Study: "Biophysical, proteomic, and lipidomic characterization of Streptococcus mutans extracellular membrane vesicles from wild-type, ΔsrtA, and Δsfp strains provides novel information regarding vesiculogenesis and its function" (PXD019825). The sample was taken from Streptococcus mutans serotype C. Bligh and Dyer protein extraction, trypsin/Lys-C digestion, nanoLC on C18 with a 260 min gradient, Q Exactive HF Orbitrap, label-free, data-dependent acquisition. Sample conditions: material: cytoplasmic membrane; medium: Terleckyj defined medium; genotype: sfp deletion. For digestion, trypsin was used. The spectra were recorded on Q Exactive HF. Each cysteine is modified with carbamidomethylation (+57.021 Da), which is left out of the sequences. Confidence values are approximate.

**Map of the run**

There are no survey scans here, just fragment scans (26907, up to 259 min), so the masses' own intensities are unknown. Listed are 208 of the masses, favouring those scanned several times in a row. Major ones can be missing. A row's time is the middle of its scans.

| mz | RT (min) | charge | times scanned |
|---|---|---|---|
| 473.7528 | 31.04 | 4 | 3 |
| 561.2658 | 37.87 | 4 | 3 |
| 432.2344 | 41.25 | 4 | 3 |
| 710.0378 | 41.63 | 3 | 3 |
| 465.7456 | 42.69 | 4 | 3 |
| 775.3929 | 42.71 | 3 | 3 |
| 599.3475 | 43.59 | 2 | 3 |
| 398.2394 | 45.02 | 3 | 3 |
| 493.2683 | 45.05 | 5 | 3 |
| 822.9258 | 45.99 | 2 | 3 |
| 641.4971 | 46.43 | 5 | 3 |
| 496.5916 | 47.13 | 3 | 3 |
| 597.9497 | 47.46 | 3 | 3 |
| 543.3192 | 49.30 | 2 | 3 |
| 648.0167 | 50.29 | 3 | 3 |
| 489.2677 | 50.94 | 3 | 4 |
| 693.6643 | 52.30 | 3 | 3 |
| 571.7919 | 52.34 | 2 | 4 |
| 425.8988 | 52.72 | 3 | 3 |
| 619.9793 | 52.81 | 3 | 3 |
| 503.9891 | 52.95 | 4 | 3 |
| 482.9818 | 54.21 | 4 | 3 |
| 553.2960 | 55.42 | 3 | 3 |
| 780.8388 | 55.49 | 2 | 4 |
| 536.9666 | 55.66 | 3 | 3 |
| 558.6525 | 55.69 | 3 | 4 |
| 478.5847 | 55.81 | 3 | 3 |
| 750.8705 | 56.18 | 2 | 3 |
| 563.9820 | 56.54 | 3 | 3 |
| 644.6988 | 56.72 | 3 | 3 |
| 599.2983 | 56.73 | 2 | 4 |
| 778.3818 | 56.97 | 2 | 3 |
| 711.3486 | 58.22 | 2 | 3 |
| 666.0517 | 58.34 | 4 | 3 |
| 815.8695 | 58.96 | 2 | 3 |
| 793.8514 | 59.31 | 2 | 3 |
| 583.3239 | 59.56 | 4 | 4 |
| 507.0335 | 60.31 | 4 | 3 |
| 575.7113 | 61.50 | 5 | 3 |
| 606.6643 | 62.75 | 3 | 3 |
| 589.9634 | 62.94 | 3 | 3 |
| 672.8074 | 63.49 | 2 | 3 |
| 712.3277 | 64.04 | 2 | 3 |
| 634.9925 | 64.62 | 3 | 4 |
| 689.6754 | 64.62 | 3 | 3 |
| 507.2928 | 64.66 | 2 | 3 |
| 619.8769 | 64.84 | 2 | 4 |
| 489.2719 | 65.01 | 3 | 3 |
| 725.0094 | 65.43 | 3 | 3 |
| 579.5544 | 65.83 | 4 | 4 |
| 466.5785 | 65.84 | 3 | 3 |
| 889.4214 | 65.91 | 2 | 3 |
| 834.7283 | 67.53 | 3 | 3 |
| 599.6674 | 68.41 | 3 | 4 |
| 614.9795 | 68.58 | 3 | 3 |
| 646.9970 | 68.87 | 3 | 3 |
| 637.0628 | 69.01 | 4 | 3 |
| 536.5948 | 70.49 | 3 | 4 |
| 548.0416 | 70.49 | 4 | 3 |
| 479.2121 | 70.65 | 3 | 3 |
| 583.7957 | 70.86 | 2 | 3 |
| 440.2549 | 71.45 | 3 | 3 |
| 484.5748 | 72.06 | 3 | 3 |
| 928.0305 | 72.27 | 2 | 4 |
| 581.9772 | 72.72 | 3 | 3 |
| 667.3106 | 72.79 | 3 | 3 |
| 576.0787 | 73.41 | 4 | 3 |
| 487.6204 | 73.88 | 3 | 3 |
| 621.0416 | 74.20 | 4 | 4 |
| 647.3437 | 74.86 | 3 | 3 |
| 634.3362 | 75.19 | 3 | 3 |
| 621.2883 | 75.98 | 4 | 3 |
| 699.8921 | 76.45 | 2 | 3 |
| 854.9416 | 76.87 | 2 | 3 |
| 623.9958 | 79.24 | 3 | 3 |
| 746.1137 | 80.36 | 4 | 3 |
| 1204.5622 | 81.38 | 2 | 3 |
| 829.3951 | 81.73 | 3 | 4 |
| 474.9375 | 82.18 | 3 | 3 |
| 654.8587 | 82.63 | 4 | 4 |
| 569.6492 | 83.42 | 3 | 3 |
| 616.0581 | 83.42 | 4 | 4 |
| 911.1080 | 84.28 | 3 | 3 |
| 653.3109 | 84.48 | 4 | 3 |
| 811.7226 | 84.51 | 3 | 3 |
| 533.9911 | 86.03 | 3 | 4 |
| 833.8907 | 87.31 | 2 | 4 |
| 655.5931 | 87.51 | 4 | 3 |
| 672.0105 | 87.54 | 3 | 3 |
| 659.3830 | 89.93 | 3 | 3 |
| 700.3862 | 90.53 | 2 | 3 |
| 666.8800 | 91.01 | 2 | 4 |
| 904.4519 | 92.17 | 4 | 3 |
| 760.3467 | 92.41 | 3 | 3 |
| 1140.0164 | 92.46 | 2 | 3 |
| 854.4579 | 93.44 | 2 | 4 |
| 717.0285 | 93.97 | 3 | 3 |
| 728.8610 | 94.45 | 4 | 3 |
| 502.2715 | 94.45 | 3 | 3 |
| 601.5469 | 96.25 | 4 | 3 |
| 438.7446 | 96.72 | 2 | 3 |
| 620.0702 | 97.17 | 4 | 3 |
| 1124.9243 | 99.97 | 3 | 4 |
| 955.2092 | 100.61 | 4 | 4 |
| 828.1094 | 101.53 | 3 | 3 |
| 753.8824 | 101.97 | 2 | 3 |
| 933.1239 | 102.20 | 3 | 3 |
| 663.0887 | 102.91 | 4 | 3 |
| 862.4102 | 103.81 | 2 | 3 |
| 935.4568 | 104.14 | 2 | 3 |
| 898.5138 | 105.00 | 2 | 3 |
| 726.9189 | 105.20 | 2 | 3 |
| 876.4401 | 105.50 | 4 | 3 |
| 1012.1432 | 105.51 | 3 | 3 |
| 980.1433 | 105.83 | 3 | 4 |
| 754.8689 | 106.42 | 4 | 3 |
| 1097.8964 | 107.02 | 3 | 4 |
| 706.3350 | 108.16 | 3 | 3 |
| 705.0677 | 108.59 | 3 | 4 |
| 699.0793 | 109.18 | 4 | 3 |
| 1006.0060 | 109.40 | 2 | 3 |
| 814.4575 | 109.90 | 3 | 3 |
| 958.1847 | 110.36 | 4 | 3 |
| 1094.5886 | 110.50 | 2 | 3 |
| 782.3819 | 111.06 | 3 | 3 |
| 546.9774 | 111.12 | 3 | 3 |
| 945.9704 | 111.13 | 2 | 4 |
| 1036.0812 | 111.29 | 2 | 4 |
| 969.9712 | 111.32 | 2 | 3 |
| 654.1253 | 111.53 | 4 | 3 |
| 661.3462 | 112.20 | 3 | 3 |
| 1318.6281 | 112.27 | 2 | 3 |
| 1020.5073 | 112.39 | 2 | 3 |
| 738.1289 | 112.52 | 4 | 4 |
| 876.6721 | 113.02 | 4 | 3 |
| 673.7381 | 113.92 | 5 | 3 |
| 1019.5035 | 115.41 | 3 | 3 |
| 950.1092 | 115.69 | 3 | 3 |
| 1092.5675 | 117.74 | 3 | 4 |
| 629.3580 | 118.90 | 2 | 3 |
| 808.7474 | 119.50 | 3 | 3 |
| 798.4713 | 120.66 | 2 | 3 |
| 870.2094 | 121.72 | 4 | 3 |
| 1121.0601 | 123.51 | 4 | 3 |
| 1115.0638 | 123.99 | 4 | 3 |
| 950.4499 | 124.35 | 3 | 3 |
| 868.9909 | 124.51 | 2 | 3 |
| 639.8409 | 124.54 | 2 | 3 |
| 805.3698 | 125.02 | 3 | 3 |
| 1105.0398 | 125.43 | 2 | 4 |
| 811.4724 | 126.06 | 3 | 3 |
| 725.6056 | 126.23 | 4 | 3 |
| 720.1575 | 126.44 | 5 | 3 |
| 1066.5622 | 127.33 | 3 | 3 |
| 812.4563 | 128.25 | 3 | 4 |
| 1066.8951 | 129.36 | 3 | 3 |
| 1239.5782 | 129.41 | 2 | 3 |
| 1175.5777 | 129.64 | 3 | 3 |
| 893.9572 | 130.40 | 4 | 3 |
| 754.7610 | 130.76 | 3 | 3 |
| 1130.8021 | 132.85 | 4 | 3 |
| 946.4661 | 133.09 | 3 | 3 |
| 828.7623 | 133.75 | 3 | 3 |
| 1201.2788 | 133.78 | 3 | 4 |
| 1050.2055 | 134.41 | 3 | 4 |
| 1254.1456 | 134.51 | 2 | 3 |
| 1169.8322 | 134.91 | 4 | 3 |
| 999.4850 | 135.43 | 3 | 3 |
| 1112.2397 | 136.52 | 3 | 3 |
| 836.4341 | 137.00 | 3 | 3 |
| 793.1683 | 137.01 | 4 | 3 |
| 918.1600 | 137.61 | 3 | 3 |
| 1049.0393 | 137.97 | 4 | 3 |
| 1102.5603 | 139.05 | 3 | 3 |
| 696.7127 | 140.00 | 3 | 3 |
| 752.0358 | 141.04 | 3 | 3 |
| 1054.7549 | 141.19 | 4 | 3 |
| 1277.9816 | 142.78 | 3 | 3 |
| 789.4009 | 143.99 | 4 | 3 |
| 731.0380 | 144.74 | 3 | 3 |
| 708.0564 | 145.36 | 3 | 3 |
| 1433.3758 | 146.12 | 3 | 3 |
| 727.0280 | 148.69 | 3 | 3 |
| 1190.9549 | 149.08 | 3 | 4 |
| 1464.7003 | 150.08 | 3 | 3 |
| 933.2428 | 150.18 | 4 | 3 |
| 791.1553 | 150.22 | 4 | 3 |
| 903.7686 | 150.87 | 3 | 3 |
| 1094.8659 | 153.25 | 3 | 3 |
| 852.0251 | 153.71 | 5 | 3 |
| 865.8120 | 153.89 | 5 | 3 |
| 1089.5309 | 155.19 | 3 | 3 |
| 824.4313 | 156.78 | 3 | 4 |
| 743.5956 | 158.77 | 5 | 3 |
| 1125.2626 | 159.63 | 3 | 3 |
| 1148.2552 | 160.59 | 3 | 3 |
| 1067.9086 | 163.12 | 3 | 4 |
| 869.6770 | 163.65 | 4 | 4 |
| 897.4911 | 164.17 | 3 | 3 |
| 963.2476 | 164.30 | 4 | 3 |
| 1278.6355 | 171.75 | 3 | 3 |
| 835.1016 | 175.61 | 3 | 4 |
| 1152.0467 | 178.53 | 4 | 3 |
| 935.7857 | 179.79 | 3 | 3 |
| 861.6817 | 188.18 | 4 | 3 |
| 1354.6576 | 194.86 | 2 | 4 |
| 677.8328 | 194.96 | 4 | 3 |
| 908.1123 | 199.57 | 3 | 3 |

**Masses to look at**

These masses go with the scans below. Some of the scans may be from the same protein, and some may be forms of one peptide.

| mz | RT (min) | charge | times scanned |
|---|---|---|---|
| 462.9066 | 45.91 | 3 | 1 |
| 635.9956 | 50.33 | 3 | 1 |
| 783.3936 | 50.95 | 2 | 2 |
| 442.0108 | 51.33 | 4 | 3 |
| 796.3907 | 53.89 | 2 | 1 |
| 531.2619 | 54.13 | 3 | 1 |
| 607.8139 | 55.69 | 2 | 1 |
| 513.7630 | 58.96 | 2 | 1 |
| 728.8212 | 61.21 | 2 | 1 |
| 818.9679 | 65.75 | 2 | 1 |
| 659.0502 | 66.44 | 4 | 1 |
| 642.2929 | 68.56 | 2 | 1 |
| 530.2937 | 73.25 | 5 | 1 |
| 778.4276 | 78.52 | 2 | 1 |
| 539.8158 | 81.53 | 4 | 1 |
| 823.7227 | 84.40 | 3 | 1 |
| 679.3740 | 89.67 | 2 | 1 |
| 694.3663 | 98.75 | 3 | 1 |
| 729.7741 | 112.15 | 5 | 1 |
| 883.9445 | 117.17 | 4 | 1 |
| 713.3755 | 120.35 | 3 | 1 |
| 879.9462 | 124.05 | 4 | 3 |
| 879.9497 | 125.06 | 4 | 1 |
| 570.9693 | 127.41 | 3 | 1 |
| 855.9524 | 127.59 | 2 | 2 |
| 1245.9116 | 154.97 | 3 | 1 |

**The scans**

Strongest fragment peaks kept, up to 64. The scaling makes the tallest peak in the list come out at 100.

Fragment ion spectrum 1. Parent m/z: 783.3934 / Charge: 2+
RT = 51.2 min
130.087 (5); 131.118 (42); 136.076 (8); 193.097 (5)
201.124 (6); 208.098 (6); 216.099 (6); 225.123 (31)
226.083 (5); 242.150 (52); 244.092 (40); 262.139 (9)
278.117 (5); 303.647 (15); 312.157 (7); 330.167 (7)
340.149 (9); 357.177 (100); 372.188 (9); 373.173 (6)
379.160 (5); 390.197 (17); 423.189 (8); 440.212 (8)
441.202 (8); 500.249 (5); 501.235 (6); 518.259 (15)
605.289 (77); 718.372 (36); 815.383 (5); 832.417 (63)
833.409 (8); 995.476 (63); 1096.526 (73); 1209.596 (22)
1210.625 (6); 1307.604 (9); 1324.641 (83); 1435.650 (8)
Ranked matches:
1. IQDLTYNLSQQDK: 99%
Source protein: Tyrosine--tRNA ligase (tyrS, Q8DS44)
Peak annotations: 130.087 y1-NH3, 136.076 Imm-Y, 201.124 LS internal, 216.099 SQ internal, 225.123 b2-NH3, 242.150 b2, 244.092 QD internal, 262.139 y2, 312.157 DLT-H2O internal, 330.167 DLT internal, 340.149 b3-NH3, 357.177 b3, 372.188 y3-H2O, 373.173 y3-NH3, 379.160 TYN internal, 390.197 y3, 500.249 y4-H2O, 501.235 y4-NH3, 518.259 y4, 605.289 y5, 718.372 y6, 815.383 y7-NH3, 832.417 y7, 995.476 y8, 1096.526 y9, 1209.596 y10, 1307.604 y11-NH3, 1324.641 y11

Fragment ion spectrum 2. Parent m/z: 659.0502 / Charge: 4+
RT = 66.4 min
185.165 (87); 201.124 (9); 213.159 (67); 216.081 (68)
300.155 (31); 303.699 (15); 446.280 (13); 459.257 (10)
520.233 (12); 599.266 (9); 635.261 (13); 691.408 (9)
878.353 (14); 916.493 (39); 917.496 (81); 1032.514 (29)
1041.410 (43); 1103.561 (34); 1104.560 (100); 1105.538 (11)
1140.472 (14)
Ranked matches:
1. AIDITNHEDSFHLVYNEDEESR: 90%
Source protein: ATP-dependent helicase/deoxyribonuclease subunit B (rexB, Q8DT75)
Peak annotations: 300.155 b3, 520.233 y4, 635.261 y5, 878.353 y7, 1041.410 y8, 1140.472 y9

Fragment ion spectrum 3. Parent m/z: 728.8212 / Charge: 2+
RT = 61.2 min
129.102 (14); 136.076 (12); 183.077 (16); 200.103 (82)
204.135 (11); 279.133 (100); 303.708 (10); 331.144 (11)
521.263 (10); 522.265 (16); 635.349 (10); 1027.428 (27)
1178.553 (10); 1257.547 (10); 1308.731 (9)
Ranked matches:
1. AQMVNNYDWMGK: 90%
Source protein: Tyrosine--tRNA ligase (tyrS, Q8DS44)
Peak annotations: 129.102 y1-H2O, 136.076 Imm-Y, 183.077 b2-NH3, 200.103 b2, 204.135 y2, 331.144 b3, 521.263 y4, 1027.428 y8, 1257.547 y10

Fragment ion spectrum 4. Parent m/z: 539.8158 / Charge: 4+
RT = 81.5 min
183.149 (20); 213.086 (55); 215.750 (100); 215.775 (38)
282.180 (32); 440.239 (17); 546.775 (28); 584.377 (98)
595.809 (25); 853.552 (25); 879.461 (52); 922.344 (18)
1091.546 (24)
Ranked matches:
1. KIGHGGTLDPDVIGVLPIAVGK: 60%
Source protein: tRNA pseudouridine synthase B (truB, Q8DU15), if the peptide is right
Peak annotations: 213.086 DP internal, 282.180 b3-NH3, 440.239 b9^2, 584.377 y6, 595.809 b12^2, 853.552 y9, 879.461 b9, 1091.546 b11

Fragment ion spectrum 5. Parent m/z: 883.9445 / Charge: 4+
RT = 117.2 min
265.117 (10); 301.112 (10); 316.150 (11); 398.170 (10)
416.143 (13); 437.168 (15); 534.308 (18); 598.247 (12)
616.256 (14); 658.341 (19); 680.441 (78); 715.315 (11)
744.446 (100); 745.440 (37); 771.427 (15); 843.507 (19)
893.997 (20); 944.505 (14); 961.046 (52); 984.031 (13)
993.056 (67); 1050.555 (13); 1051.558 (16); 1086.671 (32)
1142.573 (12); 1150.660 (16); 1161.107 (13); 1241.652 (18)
Ranked matches:
1. SLDDGQVSFYTGYDPTADSLHLGHLVPILVM(ox)R: 90%
Source protein: Tyrosine--tRNA ligase (tyrS, Q8DS44)
Peak annotations: 265.117 YT internal, 301.112 DGQ internal, 316.150 b3, 398.170 SFY internal, 416.143 DDGQ internal, 437.168 TGYD internal, 534.308 y4, 598.247 b6-H2O, 616.256 b6, 680.441 y6-CH4SO, 715.315 b7, 744.446 y6, 843.507 y7, 893.997 y16^2, 961.046 y18-CH4SO^2, 984.031 y18-H2O^2, 993.056 y18^2, 1050.555 y19^2, 1086.671 y10-CH4SO, 1150.660 y10

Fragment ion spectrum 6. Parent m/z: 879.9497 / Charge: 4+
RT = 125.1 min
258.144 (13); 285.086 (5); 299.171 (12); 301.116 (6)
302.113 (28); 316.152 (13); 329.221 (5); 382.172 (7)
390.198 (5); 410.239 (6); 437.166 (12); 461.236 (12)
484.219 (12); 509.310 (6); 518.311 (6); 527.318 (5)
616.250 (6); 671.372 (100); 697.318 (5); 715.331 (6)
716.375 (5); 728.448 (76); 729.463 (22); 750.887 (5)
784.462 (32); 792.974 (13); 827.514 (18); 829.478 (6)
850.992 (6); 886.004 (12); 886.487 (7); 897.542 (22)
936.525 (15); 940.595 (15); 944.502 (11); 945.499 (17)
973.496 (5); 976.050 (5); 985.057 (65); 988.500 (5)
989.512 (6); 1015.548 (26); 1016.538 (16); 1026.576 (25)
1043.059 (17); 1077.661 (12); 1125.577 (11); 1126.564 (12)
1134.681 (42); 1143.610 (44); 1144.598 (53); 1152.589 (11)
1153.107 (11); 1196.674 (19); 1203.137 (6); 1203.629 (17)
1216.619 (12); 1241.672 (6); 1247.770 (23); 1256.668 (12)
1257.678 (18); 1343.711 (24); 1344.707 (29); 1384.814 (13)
Relative to scan 5, the neutral mass is about 15.98 Da lighter. Shared peaks include that scan's b3, b6 and b7. Moved by the same mass, divided by the ion's charge: scan 5's y7 to 827.514, y10 to 1134.681, y16^2 to 886.004, y18^2 to 985.057.
Ranked matches:
1. SLDDGQVSFYTGYDPTADSLHLGHLVPILVMR: 90%
Source protein: Tyrosine--tRNA ligase (tyrS, Q8DS44)
Peak annotations: 301.116 DGQ internal, 316.152 b3, 437.166 TGYD internal, 518.311 y4, 616.250 b6, 697.318 b7-H2O, 715.331 b7, 728.448 y6, 784.462 y14-NH3^2, 792.974 y14^2, 827.514 y7, 886.004 y16^2, 936.525 y17^2, 940.595 y8, 976.050 y18-H2O^2, 985.057 y18^2, 1077.661 y9, 1134.681 y10, 1143.610 y21-H2O^2, 1203.137 y22^2, 1247.770 y11, 1384.814 y12

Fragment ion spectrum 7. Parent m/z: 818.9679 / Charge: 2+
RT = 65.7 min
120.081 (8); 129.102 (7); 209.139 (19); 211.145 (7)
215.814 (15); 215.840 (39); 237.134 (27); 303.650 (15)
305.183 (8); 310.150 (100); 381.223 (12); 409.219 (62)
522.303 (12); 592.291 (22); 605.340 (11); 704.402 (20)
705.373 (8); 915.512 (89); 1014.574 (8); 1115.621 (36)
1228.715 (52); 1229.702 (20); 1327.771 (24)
Ranked matches:
1. TAHVITVPLITDATGK: 99%
Source protein: Tyrosine--tRNA ligase (tyrS, Q8DS44)
Peak annotations: 129.102 y1-H2O, 209.139 HV-CO internal, 211.145 PL internal, 237.134 HV internal, 305.183 y3, 310.150 b3, 381.223 a4, 409.219 b4, 522.303 b5, 592.291 y6, 605.340 b6-H2O, 704.402 b7-H2O, 705.373 y7, 915.512 y9, 1014.574 y10, 1115.621 y11, 1228.715 y12, 1327.771 y13

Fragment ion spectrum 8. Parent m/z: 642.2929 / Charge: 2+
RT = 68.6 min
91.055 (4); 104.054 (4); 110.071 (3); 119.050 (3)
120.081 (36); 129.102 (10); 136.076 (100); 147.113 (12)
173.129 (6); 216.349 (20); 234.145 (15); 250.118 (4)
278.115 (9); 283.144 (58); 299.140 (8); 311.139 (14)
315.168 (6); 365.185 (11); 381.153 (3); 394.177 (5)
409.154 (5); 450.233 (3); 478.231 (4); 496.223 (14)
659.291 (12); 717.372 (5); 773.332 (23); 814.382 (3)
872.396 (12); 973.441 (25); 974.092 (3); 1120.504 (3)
Ranked matches:
1. YFTVNYMMSK: 99%
Source protein: Tyrosine--tRNA ligase (tyrS, Q8DS44)
Peak annotations: 104.054 Imm-M, 120.081 Imm-F, 129.102 y1-H2O, 136.076 Imm-Y, 147.113 y1, 234.145 y2, 250.118 NY-CO internal, 278.115 NY internal, 283.144 a2, 311.139 b2, 315.168 TVN internal, 365.185 y3, 394.177 b3-H2O, 409.154 NYM internal, 478.231 y8-H2O^2, 496.223 y4, 659.291 y5, 773.332 y6, 872.396 y7, 973.441 y8, 1120.504 y9

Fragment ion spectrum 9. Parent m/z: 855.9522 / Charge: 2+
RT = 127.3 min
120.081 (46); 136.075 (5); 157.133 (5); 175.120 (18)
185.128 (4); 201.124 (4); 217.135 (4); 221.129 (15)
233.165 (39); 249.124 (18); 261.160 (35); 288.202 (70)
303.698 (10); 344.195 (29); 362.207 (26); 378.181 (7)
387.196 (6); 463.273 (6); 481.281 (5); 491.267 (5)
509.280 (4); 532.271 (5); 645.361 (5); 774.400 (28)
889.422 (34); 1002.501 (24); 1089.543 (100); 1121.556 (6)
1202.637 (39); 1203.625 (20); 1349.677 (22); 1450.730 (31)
Ranked matches:
1. IFTFLSLDEIEDIR: 99%
Source protein: Tyrosine--tRNA ligase (tyrS, Q8DS44)
Peak annotations: 120.081 Imm-F, 175.120 y1, 201.124 LS internal, 221.129 FT-CO internal, 233.165 a2, 249.124 FT internal, 261.160 b2, 288.202 y2, 344.195 b3-H2O, 362.207 b3, 481.281 a4, 491.267 b4-H2O, 509.280 b4, 532.271 y4, 645.361 y5, 774.400 y6, 889.422 y7, 1002.501 y8, 1089.543 y9, 1202.637 y10, 1349.677 y11, 1450.730 y12

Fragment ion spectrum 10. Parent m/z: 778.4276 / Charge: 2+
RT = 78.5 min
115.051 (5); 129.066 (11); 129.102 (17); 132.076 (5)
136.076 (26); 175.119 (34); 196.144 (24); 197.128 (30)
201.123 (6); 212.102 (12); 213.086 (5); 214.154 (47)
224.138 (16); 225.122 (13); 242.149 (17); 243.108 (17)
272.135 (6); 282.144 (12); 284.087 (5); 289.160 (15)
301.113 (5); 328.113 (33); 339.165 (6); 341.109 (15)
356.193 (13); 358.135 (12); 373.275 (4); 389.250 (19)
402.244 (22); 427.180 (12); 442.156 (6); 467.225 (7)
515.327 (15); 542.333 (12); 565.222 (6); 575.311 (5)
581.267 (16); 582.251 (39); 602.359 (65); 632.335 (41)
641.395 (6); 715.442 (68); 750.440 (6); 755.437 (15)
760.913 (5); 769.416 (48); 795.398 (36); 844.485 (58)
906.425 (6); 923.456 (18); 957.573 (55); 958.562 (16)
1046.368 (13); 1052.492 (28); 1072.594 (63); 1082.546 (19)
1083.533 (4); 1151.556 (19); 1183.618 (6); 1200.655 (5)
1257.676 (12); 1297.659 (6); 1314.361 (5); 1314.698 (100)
Ranked matches:
1. QLGGQDLEISIINR: 99%
Source protein: Phosphate-binding protein (IGS65_002585, A0AAX1K3K2)
Peak annotations: 115.051 GG internal, 175.119 y1, 201.123 IS internal, 214.154 a2, 224.138 b2-H2O, 225.122 b2-NH3, 242.149 b2, 243.108 GGQ internal, 272.135 y2-NH3, 282.144 b3-NH3, 289.160 y2, 301.113 GQD internal, 339.165 b4-NH3, 356.193 b4, 358.135 GGQD internal, 402.244 y3, 467.225 b5-NH3, 515.327 y4, 581.267 b6-H2O, 582.251 b6-NH3, 602.359 y5, 715.442 y6, 769.416 parent-H2O^2, 844.485 y7, 957.573 y8, 1072.594 y9, 1183.618 y10-NH3, 1200.655 y10, 1257.676 y11, 1297.659 y12-NH3, 1314.698 y12

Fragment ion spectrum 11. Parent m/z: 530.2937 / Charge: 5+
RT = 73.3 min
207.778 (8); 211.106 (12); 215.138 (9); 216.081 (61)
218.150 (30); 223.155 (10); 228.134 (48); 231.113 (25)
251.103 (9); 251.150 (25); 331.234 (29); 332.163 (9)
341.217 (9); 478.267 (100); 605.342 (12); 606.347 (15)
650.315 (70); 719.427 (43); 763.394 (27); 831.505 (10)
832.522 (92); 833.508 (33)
Ranked matches:
1. HLQLAGHKPYALVGGATGLIGDPSFK: 60%
Source protein: Tyrosine--tRNA ligase (tyrS, Q8DS44), if the peptide is right
Peak annotations: 223.155 a2, 251.150 b2, 332.163 PYA internal, 341.217 ALVG internal, 478.267 y4, 650.315 y6, 763.394 y7

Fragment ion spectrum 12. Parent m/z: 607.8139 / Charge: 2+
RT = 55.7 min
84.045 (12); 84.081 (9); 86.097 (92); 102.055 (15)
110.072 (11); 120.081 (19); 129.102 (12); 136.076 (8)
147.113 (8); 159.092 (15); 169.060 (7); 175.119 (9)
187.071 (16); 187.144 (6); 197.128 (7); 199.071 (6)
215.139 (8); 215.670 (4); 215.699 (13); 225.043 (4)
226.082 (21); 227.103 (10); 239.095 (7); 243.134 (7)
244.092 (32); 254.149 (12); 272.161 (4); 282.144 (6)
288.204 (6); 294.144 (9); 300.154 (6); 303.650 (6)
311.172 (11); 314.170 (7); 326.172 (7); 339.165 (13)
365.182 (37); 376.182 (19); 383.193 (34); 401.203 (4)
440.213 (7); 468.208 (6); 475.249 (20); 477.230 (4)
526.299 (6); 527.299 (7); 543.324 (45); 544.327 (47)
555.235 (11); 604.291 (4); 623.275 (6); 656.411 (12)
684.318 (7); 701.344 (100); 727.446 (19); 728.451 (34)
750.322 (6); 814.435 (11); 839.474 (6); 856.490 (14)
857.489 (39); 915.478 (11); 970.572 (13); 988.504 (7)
Ranked matches:
1. EGLTIPEVNDK: 99%
Source protein: ATP-dependent helicase/deoxyribonuclease subunit B (rexB, Q8DT75)
Peak annotations: 84.045 Imm-E-H2O, 84.081 Imm-K-NH3, 86.097 Imm-L/I, 102.055 a1, 129.102 y1-H2O, 147.113 y1, 169.060 b2-H2O, 187.071 b2, 272.161 a3, 282.144 b3-H2O, 300.154 b3, 326.172 PEV internal, 376.182 y3, 383.193 b4-H2O, 401.203 b4, 440.213 PEVN internal, 475.249 y4, 604.291 y5, 684.318 y6-NH3, 701.344 y6, 814.435 y7, 915.478 y8

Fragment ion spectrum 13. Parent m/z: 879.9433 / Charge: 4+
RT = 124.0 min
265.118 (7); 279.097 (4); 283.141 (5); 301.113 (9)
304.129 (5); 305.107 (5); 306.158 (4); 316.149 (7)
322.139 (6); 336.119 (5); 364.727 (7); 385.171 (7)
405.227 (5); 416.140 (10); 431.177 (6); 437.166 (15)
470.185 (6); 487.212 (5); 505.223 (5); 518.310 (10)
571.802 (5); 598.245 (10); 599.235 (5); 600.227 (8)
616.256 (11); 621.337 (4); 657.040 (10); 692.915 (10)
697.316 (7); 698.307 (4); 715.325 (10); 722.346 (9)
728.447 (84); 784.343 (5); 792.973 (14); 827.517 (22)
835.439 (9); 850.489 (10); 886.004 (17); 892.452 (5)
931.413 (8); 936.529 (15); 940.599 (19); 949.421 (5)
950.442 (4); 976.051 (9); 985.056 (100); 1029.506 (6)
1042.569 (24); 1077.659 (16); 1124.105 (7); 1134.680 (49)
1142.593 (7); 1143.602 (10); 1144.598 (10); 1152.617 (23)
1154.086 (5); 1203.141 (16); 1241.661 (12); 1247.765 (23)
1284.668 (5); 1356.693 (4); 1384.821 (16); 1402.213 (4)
Same precursor as scan 6. The peaks in common include scan 6's y10, y11, y12, y14^2, y16^2, y17^2, y18^2 and y22^2.
Ranked matches:
1. SLDDGQVSFYTGYDPTADSLHLGHLVPILVMR: 99%
Source protein: Tyrosine--tRNA ligase (tyrS, Q8DS44)
Peak annotations: 265.118 YT internal, 279.097 YD internal, 301.113 DGQ internal, 304.129 YTG-H2O internal, 306.158 y2, 316.149 b3, 322.139 YTG internal, 336.119 GYD internal, 364.727 y6^2, 385.171 DPTA internal, 405.227 y3, 416.140 DDGQ internal, 431.177 b4, 437.166 TGYD internal, 470.185 b5-H2O, 518.310 y4, 598.245 b6-H2O, 599.235 b6-NH3, 616.256 b6, 657.040 y18^3, 692.915 y12^2, 697.316 b7-H2O, 715.325 b7, 728.447 y6, 784.343 b8-H2O, 792.973 y14^2, 827.517 y7, 850.489 y15^2, 886.004 y16^2, 931.413 b9-H2O, 936.529 y17^2, 940.599 y8, 949.421 b9, 976.051 y18-H2O^2, 985.056 y18^2, 1042.569 y19^2, 1077.659 y9, 1124.105 y20^2, 1134.680 y10, 1143.602 y21-H2O^2, 1152.617 y21^2, 1203.141 y22^2, 1247.765 y11, 1284.668 y23^2, 1384.821 y12

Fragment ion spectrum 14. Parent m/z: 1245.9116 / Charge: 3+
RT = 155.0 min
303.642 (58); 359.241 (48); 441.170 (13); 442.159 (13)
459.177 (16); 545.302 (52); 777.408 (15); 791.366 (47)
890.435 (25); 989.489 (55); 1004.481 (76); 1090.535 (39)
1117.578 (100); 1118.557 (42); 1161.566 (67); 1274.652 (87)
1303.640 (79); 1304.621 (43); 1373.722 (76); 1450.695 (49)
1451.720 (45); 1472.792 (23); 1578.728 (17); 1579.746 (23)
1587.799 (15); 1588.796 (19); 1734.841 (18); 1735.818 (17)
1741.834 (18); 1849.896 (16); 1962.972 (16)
Ranked matches:
1. SEGNAVWLDADKTSPYEMYQFWLNVMDADAIR: 90%
Source protein: Tyrosine--tRNA ligase (tyrS, Q8DS44)
Peak annotations: 359.241 y3, 441.170 b5-H2O, 442.159 b5-NH3, 459.177 b5, 545.302 y5, 791.366 y7, 890.435 y8, 1004.481 y9, 1117.578 y10, 1303.640 y11, 1450.695 y12, 1741.834 y14

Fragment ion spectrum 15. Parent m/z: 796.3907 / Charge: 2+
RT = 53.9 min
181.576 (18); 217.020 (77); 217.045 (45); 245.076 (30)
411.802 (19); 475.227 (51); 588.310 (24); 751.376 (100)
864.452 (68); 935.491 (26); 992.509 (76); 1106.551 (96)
Ranked matches:
1. EDLQNGAIYINGER: 99%
Source protein: Tyrosine--tRNA ligase (tyrS, Q8DS44)
Peak annotations: 245.076 b2, 475.227 y4, 588.310 y5, 751.376 y6, 864.452 y7, 935.491 y8, 992.509 y9, 1106.551 y10

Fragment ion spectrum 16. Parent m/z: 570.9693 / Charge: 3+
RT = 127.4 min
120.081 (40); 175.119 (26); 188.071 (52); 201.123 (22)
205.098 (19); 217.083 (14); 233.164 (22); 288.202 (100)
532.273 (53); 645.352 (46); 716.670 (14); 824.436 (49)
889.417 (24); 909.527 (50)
The same neutral mass as scan 9, at another charge and at about the same time. Shared peaks include scan 9's y1, y2, y4, y5 and y7.
Ranked matches:
1. IFTFLSLDEIEDIR: 90%
Source protein: Tyrosine--tRNA ligase (tyrS, Q8DS44)
Peak annotations: 120.081 Imm-F, 175.119 y1, 201.123 LS internal, 233.164 a2, 288.202 y2, 532.273 y4, 645.352 y5, 889.417 y7

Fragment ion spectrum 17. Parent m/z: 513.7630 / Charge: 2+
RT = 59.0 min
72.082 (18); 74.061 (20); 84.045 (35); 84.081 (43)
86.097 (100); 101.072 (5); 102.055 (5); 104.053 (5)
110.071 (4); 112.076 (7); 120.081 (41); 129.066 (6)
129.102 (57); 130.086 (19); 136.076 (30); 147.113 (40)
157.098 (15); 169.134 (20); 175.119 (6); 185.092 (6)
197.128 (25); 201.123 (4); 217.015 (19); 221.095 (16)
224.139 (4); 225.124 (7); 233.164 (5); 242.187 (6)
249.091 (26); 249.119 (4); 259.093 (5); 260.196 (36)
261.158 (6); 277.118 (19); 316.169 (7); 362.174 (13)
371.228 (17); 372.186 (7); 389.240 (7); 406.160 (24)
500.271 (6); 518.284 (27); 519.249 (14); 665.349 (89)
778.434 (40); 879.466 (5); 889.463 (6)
Ranked matches:
1. M(ox)TIFEELK: 99%
Source protein: Tyrosine--tRNA ligase (tyrS, Q8DS44)
Peak annotations: 74.061 Imm-T, 84.045 Imm-E-H2O, 84.081 Imm-K-NH3, 86.097 Imm-L/I, 102.055 Imm-E, 104.053 Imm-M, 120.081 Imm-F, 129.102 y1-H2O, 130.086 y1-NH3, 147.113 y1, 185.092 b2-CH4SO, 221.095 a2, 233.164 IF-CO internal, 242.187 y2-H2O, 249.091 b2, 259.093 EE internal, 260.196 y2, 261.158 IF internal, 277.118 FE internal, 362.174 b3, 371.228 y3-H2O, 389.240 y3, 406.160 FEE internal, 500.271 y4-H2O, 518.284 y4, 519.249 IFEE internal, 665.349 y5, 778.434 y6

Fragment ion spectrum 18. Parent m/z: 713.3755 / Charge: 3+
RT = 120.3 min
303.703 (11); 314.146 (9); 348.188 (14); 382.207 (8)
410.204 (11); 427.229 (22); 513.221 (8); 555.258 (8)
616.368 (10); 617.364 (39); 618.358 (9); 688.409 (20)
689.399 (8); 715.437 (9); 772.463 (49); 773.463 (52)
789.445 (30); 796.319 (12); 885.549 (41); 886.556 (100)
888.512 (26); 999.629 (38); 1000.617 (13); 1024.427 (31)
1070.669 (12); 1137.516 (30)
Ranked matches:
1. SN(deam)DNHNIVELLVTAGIVNSK: 40%
2. SNDN(deam)HNIVELLVTAGIVNSK: 25%
3. SNDNHN(deam)IVELLVTAGIVNSK: 20%
Same sequence; the site is what is uncertain.
Source protein: Tyrosine--tRNA ligase (tyrS, Q8DS44)
Peak annotations, assuming the first: 348.188 y3, 617.364 y6, 789.445 y8, 796.319 b7, 888.512 y9, 1024.427 b9, 1137.516 b10

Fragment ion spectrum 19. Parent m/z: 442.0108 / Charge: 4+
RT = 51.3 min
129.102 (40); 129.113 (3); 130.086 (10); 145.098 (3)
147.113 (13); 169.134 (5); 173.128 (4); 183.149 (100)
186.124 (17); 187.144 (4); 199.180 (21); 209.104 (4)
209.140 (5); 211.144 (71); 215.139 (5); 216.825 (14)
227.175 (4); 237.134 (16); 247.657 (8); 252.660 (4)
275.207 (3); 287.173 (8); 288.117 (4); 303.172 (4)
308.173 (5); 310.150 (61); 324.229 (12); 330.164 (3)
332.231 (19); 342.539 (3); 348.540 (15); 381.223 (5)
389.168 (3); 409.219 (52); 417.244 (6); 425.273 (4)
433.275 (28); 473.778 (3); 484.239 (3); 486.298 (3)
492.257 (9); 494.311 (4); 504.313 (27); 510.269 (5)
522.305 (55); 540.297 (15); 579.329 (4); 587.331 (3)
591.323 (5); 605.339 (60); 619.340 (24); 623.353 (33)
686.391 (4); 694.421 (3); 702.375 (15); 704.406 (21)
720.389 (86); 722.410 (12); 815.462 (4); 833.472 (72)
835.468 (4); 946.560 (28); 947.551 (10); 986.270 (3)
Compared with scan 7, this peptide measures about 128.09 Da heavier. Shared peaks include scan 7's b3, b4 and b5. Moved by the same mass: that scan's y3 to 433.275 (y4 here), y6 to 720.389 (y7 here), y7 to 833.472 (y8 here).
Ranked matches:
1. TAHVITVPLITDATGKK: 99%
Source protein: Tyrosine--tRNA ligase (tyrS, Q8DS44)
Peak annotations: 129.102 y1-H2O, 130.086 y1-NH3, 145.098 y4^3, 147.113 y1, 183.149 PL-CO internal, 186.124 GK internal, 187.144 IT-CO internal, 199.180 LI-CO internal, 209.104 AH internal, 209.140 HV-CO internal, 211.144 PL internal, 215.139 IT internal, 227.175 LI internal, 237.134 HV internal, 252.660 y5^2, 275.207 y2, 287.173 TGK internal, 288.117 TDA internal, 303.172 b6-H2O^2, 308.173 AHV internal, 310.150 b3, 324.229 PLI internal, 330.164 ITD internal, 332.231 y3, 348.540 y10^3, 381.223 a4, 389.168 TDAT internal, 409.219 b4, 417.244 y8^2, 425.273 PLIT internal, 433.275 y4, 473.778 y9^2, 486.298 y5-H2O, 494.311 a5, 504.313 y5, 522.305 b5, 605.339 b6-H2O, 619.340 y6, 623.353 b6, 694.421 a7, 702.375 y7-H2O, 704.406 b7-H2O, 720.389 y7, 722.410 b7, 815.462 y8-H2O, 833.472 y8, 946.560 y9

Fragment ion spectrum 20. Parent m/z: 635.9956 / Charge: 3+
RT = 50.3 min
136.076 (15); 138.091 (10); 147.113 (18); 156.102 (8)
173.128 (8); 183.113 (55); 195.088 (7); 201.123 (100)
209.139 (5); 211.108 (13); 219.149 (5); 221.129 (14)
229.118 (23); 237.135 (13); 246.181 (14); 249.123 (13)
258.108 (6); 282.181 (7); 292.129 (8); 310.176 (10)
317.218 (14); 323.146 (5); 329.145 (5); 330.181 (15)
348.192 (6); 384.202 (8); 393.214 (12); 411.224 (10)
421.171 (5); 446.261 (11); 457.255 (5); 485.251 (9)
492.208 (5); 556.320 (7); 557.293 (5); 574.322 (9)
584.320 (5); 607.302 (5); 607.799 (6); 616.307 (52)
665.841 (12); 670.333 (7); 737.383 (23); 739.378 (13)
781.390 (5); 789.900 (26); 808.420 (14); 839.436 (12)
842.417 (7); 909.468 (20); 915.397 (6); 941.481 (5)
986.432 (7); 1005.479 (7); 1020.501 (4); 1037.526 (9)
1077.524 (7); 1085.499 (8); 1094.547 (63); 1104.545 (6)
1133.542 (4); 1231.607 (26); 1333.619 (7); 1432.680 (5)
Ranked matches:
1. EVVTFVHGQTAYQEAVK: 99%
Source protein: Tyrosine--tRNA ligase (tyrS, Q8DS44)
Peak annotations: 136.076 Imm-Y, 147.113 y1, 195.088 HG internal, 201.123 a2, 209.139 VH-CO internal, 211.108 b2-H2O, 221.129 TF-CO internal, 229.118 b2, 237.135 VH internal, 246.181 y2, 249.123 TF internal, 258.108 QE internal, 292.129 YQ internal, 310.176 b3-H2O, 317.218 y3, 323.146 HGQ internal, 329.145 QEA internal, 330.181 VTF-H2O internal, 348.192 VTF internal, 384.202 FVH internal, 411.224 b4-H2O, 421.171 YQE internal, 446.261 y4, 485.251 TFVH internal, 492.208 AYQE internal, 557.293 y5-NH3, 574.322 y5, 607.302 y11-H2O^2, 607.799 y11-NH3^2, 616.307 y11^2, 665.841 y12^2, 737.383 y6, 739.378 y13^2, 781.390 y14-NH3^2, 789.900 y14^2, 808.420 y7, 839.436 y15^2, 909.468 y8, 1020.501 y9-NH3, 1037.526 y9, 1077.524 y10-NH3, 1094.547 y10, 1231.607 y11

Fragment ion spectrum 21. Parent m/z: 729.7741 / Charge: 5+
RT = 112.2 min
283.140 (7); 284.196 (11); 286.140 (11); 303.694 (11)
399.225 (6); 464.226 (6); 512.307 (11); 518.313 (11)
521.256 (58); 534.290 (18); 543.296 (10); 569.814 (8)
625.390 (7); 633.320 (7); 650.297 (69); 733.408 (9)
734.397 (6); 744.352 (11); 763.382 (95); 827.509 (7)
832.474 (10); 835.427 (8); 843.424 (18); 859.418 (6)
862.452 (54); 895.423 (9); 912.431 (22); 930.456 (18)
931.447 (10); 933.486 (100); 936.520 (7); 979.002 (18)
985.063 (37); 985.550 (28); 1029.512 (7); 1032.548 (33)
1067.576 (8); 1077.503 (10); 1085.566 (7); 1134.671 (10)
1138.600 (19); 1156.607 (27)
Against scan 6, this peptide measures about 128.06 Da heavier. Recurring here: scan 6's y4, y7, y10, y17^2 and y18^2.
Ranked matches:
1. KSLDDGQVSFYTGYDPTADSLHLGHLVPILVMR: 90%
Source protein: Tyrosine--tRNA ligase (tyrS, Q8DS44)
Peak annotations: 518.313 y4, 744.352 b7, 827.509 y7, 843.424 b8, 912.431 b9-H2O, 930.456 b9, 936.520 y17^2, 985.063 y18^2, 1029.512 y28^3, 1077.503 b10, 1134.671 y10
Apparently also in the isolation window: IIGIDLGTTNSAVAVLEGTESK [z=3] - 284.196 b3, 512.307 b5, 521.256 y5, 625.390 b6, 650.297 y6, 763.382 y7, 862.452 y8, 933.486 y9, 1032.548 y10

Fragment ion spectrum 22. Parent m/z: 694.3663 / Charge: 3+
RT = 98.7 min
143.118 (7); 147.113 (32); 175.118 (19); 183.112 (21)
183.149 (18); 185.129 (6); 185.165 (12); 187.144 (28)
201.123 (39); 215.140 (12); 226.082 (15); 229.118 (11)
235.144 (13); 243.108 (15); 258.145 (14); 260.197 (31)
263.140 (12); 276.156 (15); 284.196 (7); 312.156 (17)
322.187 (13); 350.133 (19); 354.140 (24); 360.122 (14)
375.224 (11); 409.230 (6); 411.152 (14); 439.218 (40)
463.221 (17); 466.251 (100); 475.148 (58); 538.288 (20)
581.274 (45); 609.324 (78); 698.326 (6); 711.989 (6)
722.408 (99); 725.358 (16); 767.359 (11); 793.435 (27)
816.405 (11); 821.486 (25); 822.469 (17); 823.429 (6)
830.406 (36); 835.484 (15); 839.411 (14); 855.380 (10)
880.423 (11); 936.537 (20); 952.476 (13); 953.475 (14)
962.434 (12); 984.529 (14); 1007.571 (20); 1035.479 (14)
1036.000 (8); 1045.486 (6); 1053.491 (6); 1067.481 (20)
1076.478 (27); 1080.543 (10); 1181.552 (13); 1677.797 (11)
Ranked matches:
1. QNQLDKLEQYVIYADIK: 98%
Source protein: ATP-dependent helicase/deoxyribonuclease subunit B (rexB, Q8DT75)
Peak annotations: 147.113 y1, 226.082 b2-NH3, 243.108 b2, 260.197 y2, 350.133 YAD internal, 354.140 b3-NH3, 375.224 y3, 463.221 IYAD internal, 609.324 y5, 722.408 y6, 823.429 b7-NH3, 952.476 b8-NH3, 953.475 b8-NH3 13C

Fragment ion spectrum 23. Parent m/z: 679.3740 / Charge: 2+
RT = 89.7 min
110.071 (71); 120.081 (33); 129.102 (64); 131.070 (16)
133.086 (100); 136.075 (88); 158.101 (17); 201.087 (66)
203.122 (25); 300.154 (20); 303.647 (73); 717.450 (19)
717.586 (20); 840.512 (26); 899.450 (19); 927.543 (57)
Ranked matches:
1. AEVMSPLQELIK: 90%
Source protein: ATP-dependent helicase/deoxyribonuclease subunit B (rexB, Q8DT75)
Peak annotations: 129.102 y1-H2O, 201.087 b2, 300.154 b3, 840.512 y7, 927.543 y8

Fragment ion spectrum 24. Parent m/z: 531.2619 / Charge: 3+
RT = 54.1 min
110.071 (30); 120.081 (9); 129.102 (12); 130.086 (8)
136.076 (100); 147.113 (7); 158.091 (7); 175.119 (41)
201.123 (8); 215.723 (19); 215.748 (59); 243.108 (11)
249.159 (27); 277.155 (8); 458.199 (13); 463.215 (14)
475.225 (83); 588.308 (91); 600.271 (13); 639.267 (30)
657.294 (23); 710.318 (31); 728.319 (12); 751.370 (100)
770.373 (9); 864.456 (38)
The same neutral mass as scan 15, in a different charge state and at about the same time. Recurring here: that scan's y4, y5, y6 and y7.
Ranked matches:
1. EDLQNGAIYINGER: 99%
Source protein: Tyrosine--tRNA ligase (tyrS, Q8DS44)
Peak annotations: 136.076 Imm-Y, 158.091 y1-NH3, 175.119 y1, 243.108 QN internal, 249.159 IY-CO internal, 277.155 IY internal, 458.199 y4-NH3, 475.225 y4, 588.308 y5, 639.267 b6-H2O, 728.319 b7, 751.370 y6, 864.456 y7

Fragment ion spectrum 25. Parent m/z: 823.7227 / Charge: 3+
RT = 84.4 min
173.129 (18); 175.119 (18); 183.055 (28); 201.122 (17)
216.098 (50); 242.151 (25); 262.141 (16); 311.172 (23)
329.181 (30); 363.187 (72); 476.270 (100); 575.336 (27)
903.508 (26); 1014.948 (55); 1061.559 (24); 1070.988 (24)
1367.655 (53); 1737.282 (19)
Ranked matches:
1. LSQLFESCHDFSDSQLVLTDK: 90%
Source protein: ATP-dependent helicase/deoxyribonuclease subunit B (rexB, Q8DT75)
Peak annotations: 173.129 a2, 201.122 b2, 216.098 SQ internal, 242.151 QL internal, 262.141 y2, 311.172 b3-H2O, 329.181 b3, 363.187 y3, 476.270 y4, 575.336 y5, 903.508 y8, 1070.988 y18^2, 1367.655 y12

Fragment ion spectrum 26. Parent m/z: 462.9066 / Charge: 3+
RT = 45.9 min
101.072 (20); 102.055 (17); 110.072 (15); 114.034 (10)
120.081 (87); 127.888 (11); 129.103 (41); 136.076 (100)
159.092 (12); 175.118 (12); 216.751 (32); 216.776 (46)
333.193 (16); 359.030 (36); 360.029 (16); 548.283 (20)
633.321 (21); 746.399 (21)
Ranked matches:
1. KIFTGEYTNWK: 60%
Source protein: Phosphate-binding protein (IGS65_002585, A0AAX1K3K2), if the peptide is right
Peak annotations: 102.055 Imm-E, 120.081 Imm-F, 129.103 y1-H2O, 136.076 Imm-Y, 159.092 Imm-W, 333.193 y2, 548.283 y4

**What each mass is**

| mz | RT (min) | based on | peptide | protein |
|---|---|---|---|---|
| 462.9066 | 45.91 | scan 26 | KIFTGEYTNWK (uncertain) | Phosphate-binding protein (A0AAX1K3K2), if the peptide is right |
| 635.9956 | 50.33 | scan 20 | EVVTFVHGQTAYQEAVK | tyrS |
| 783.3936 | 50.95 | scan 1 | IQDLTYNLSQQDK | tyrS |
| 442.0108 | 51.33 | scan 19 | TAHVITVPLITDATGKK | tyrS |
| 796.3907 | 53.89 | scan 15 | EDLQNGAIYINGER | tyrS |
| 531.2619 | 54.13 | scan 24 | EDLQNGAIYINGER | tyrS |
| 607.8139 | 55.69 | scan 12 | EGLTIPEVNDK | rexB |
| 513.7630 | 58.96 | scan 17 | M(ox)TIFEELK | tyrS |
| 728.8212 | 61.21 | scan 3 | AQMVNNYDWMGK | tyrS |
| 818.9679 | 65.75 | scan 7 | TAHVITVPLITDATGK | tyrS |
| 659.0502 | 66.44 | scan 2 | AIDITNHEDSFHLVYNEDEESR | rexB |
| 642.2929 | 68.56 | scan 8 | YFTVNYMMSK | tyrS |
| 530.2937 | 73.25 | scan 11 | HLQLAGHKPYALVGGATGLIGDPSFK (uncertain) | tyrS, if the peptide is right |
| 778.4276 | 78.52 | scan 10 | QLGGQDLEISIINR | Phosphate-binding protein (A0AAX1K3K2) |
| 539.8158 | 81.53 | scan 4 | KIGHGGTLDPDVIGVLPIAVGK (uncertain) | truB, if the peptide is right |
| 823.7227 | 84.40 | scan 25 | LSQLFESCHDFSDSQLVLTDK | rexB |
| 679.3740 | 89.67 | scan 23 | AEVMSPLQELIK | rexB |
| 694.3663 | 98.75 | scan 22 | QNQLDKLEQYVIYADIK | rexB |
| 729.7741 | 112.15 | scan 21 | KSLDDGQVSFYTGYDPTADSLHLGHLVPILVMR | tyrS |
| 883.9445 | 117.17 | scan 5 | SLDDGQVSFYTGYDPTADSLHLGHLVPILVM(ox)R | tyrS |
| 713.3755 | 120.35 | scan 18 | SN(deam)DNHNIVELLVTAGIVNSK (site uncertain) | tyrS |
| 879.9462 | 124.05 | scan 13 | SLDDGQVSFYTGYDPTADSLHLGHLVPILVMR | tyrS |
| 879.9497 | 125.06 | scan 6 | SLDDGQVSFYTGYDPTADSLHLGHLVPILVMR | tyrS |
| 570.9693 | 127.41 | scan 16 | IFTFLSLDEIEDIR | tyrS |
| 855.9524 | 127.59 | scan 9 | IFTFLSLDEIEDIR | tyrS |
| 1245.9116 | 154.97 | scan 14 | SEGNAVWLDADKTSPYEMYQFWLNVMDADAIR | tyrS |

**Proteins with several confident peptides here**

- Scans 1, 3, 5, 6, 7, 8, 9, 13, 14, 15, 16, 17, 18, 19, 20, 21 and 24: 13 peptides of Tyrosine--tRNA ligase (tyrS, Q8DS44). These scans cover residues 1-8, 24-56, 118-129, 142-151, 213-229, 233-264, 268-281, 300-316, 348-367 and 372-398 of its 418 residues. Scan 11 may belong here too.
- Scans 2, 12, 22, 23 and 25: 5 peptides of ATP-dependent helicase/deoxyribonuclease subunit B (rexB, Q8DT75). These scans cover residues 271-291, 400-416, 443-454, 714-724 and 810-831 of its 1080 residues.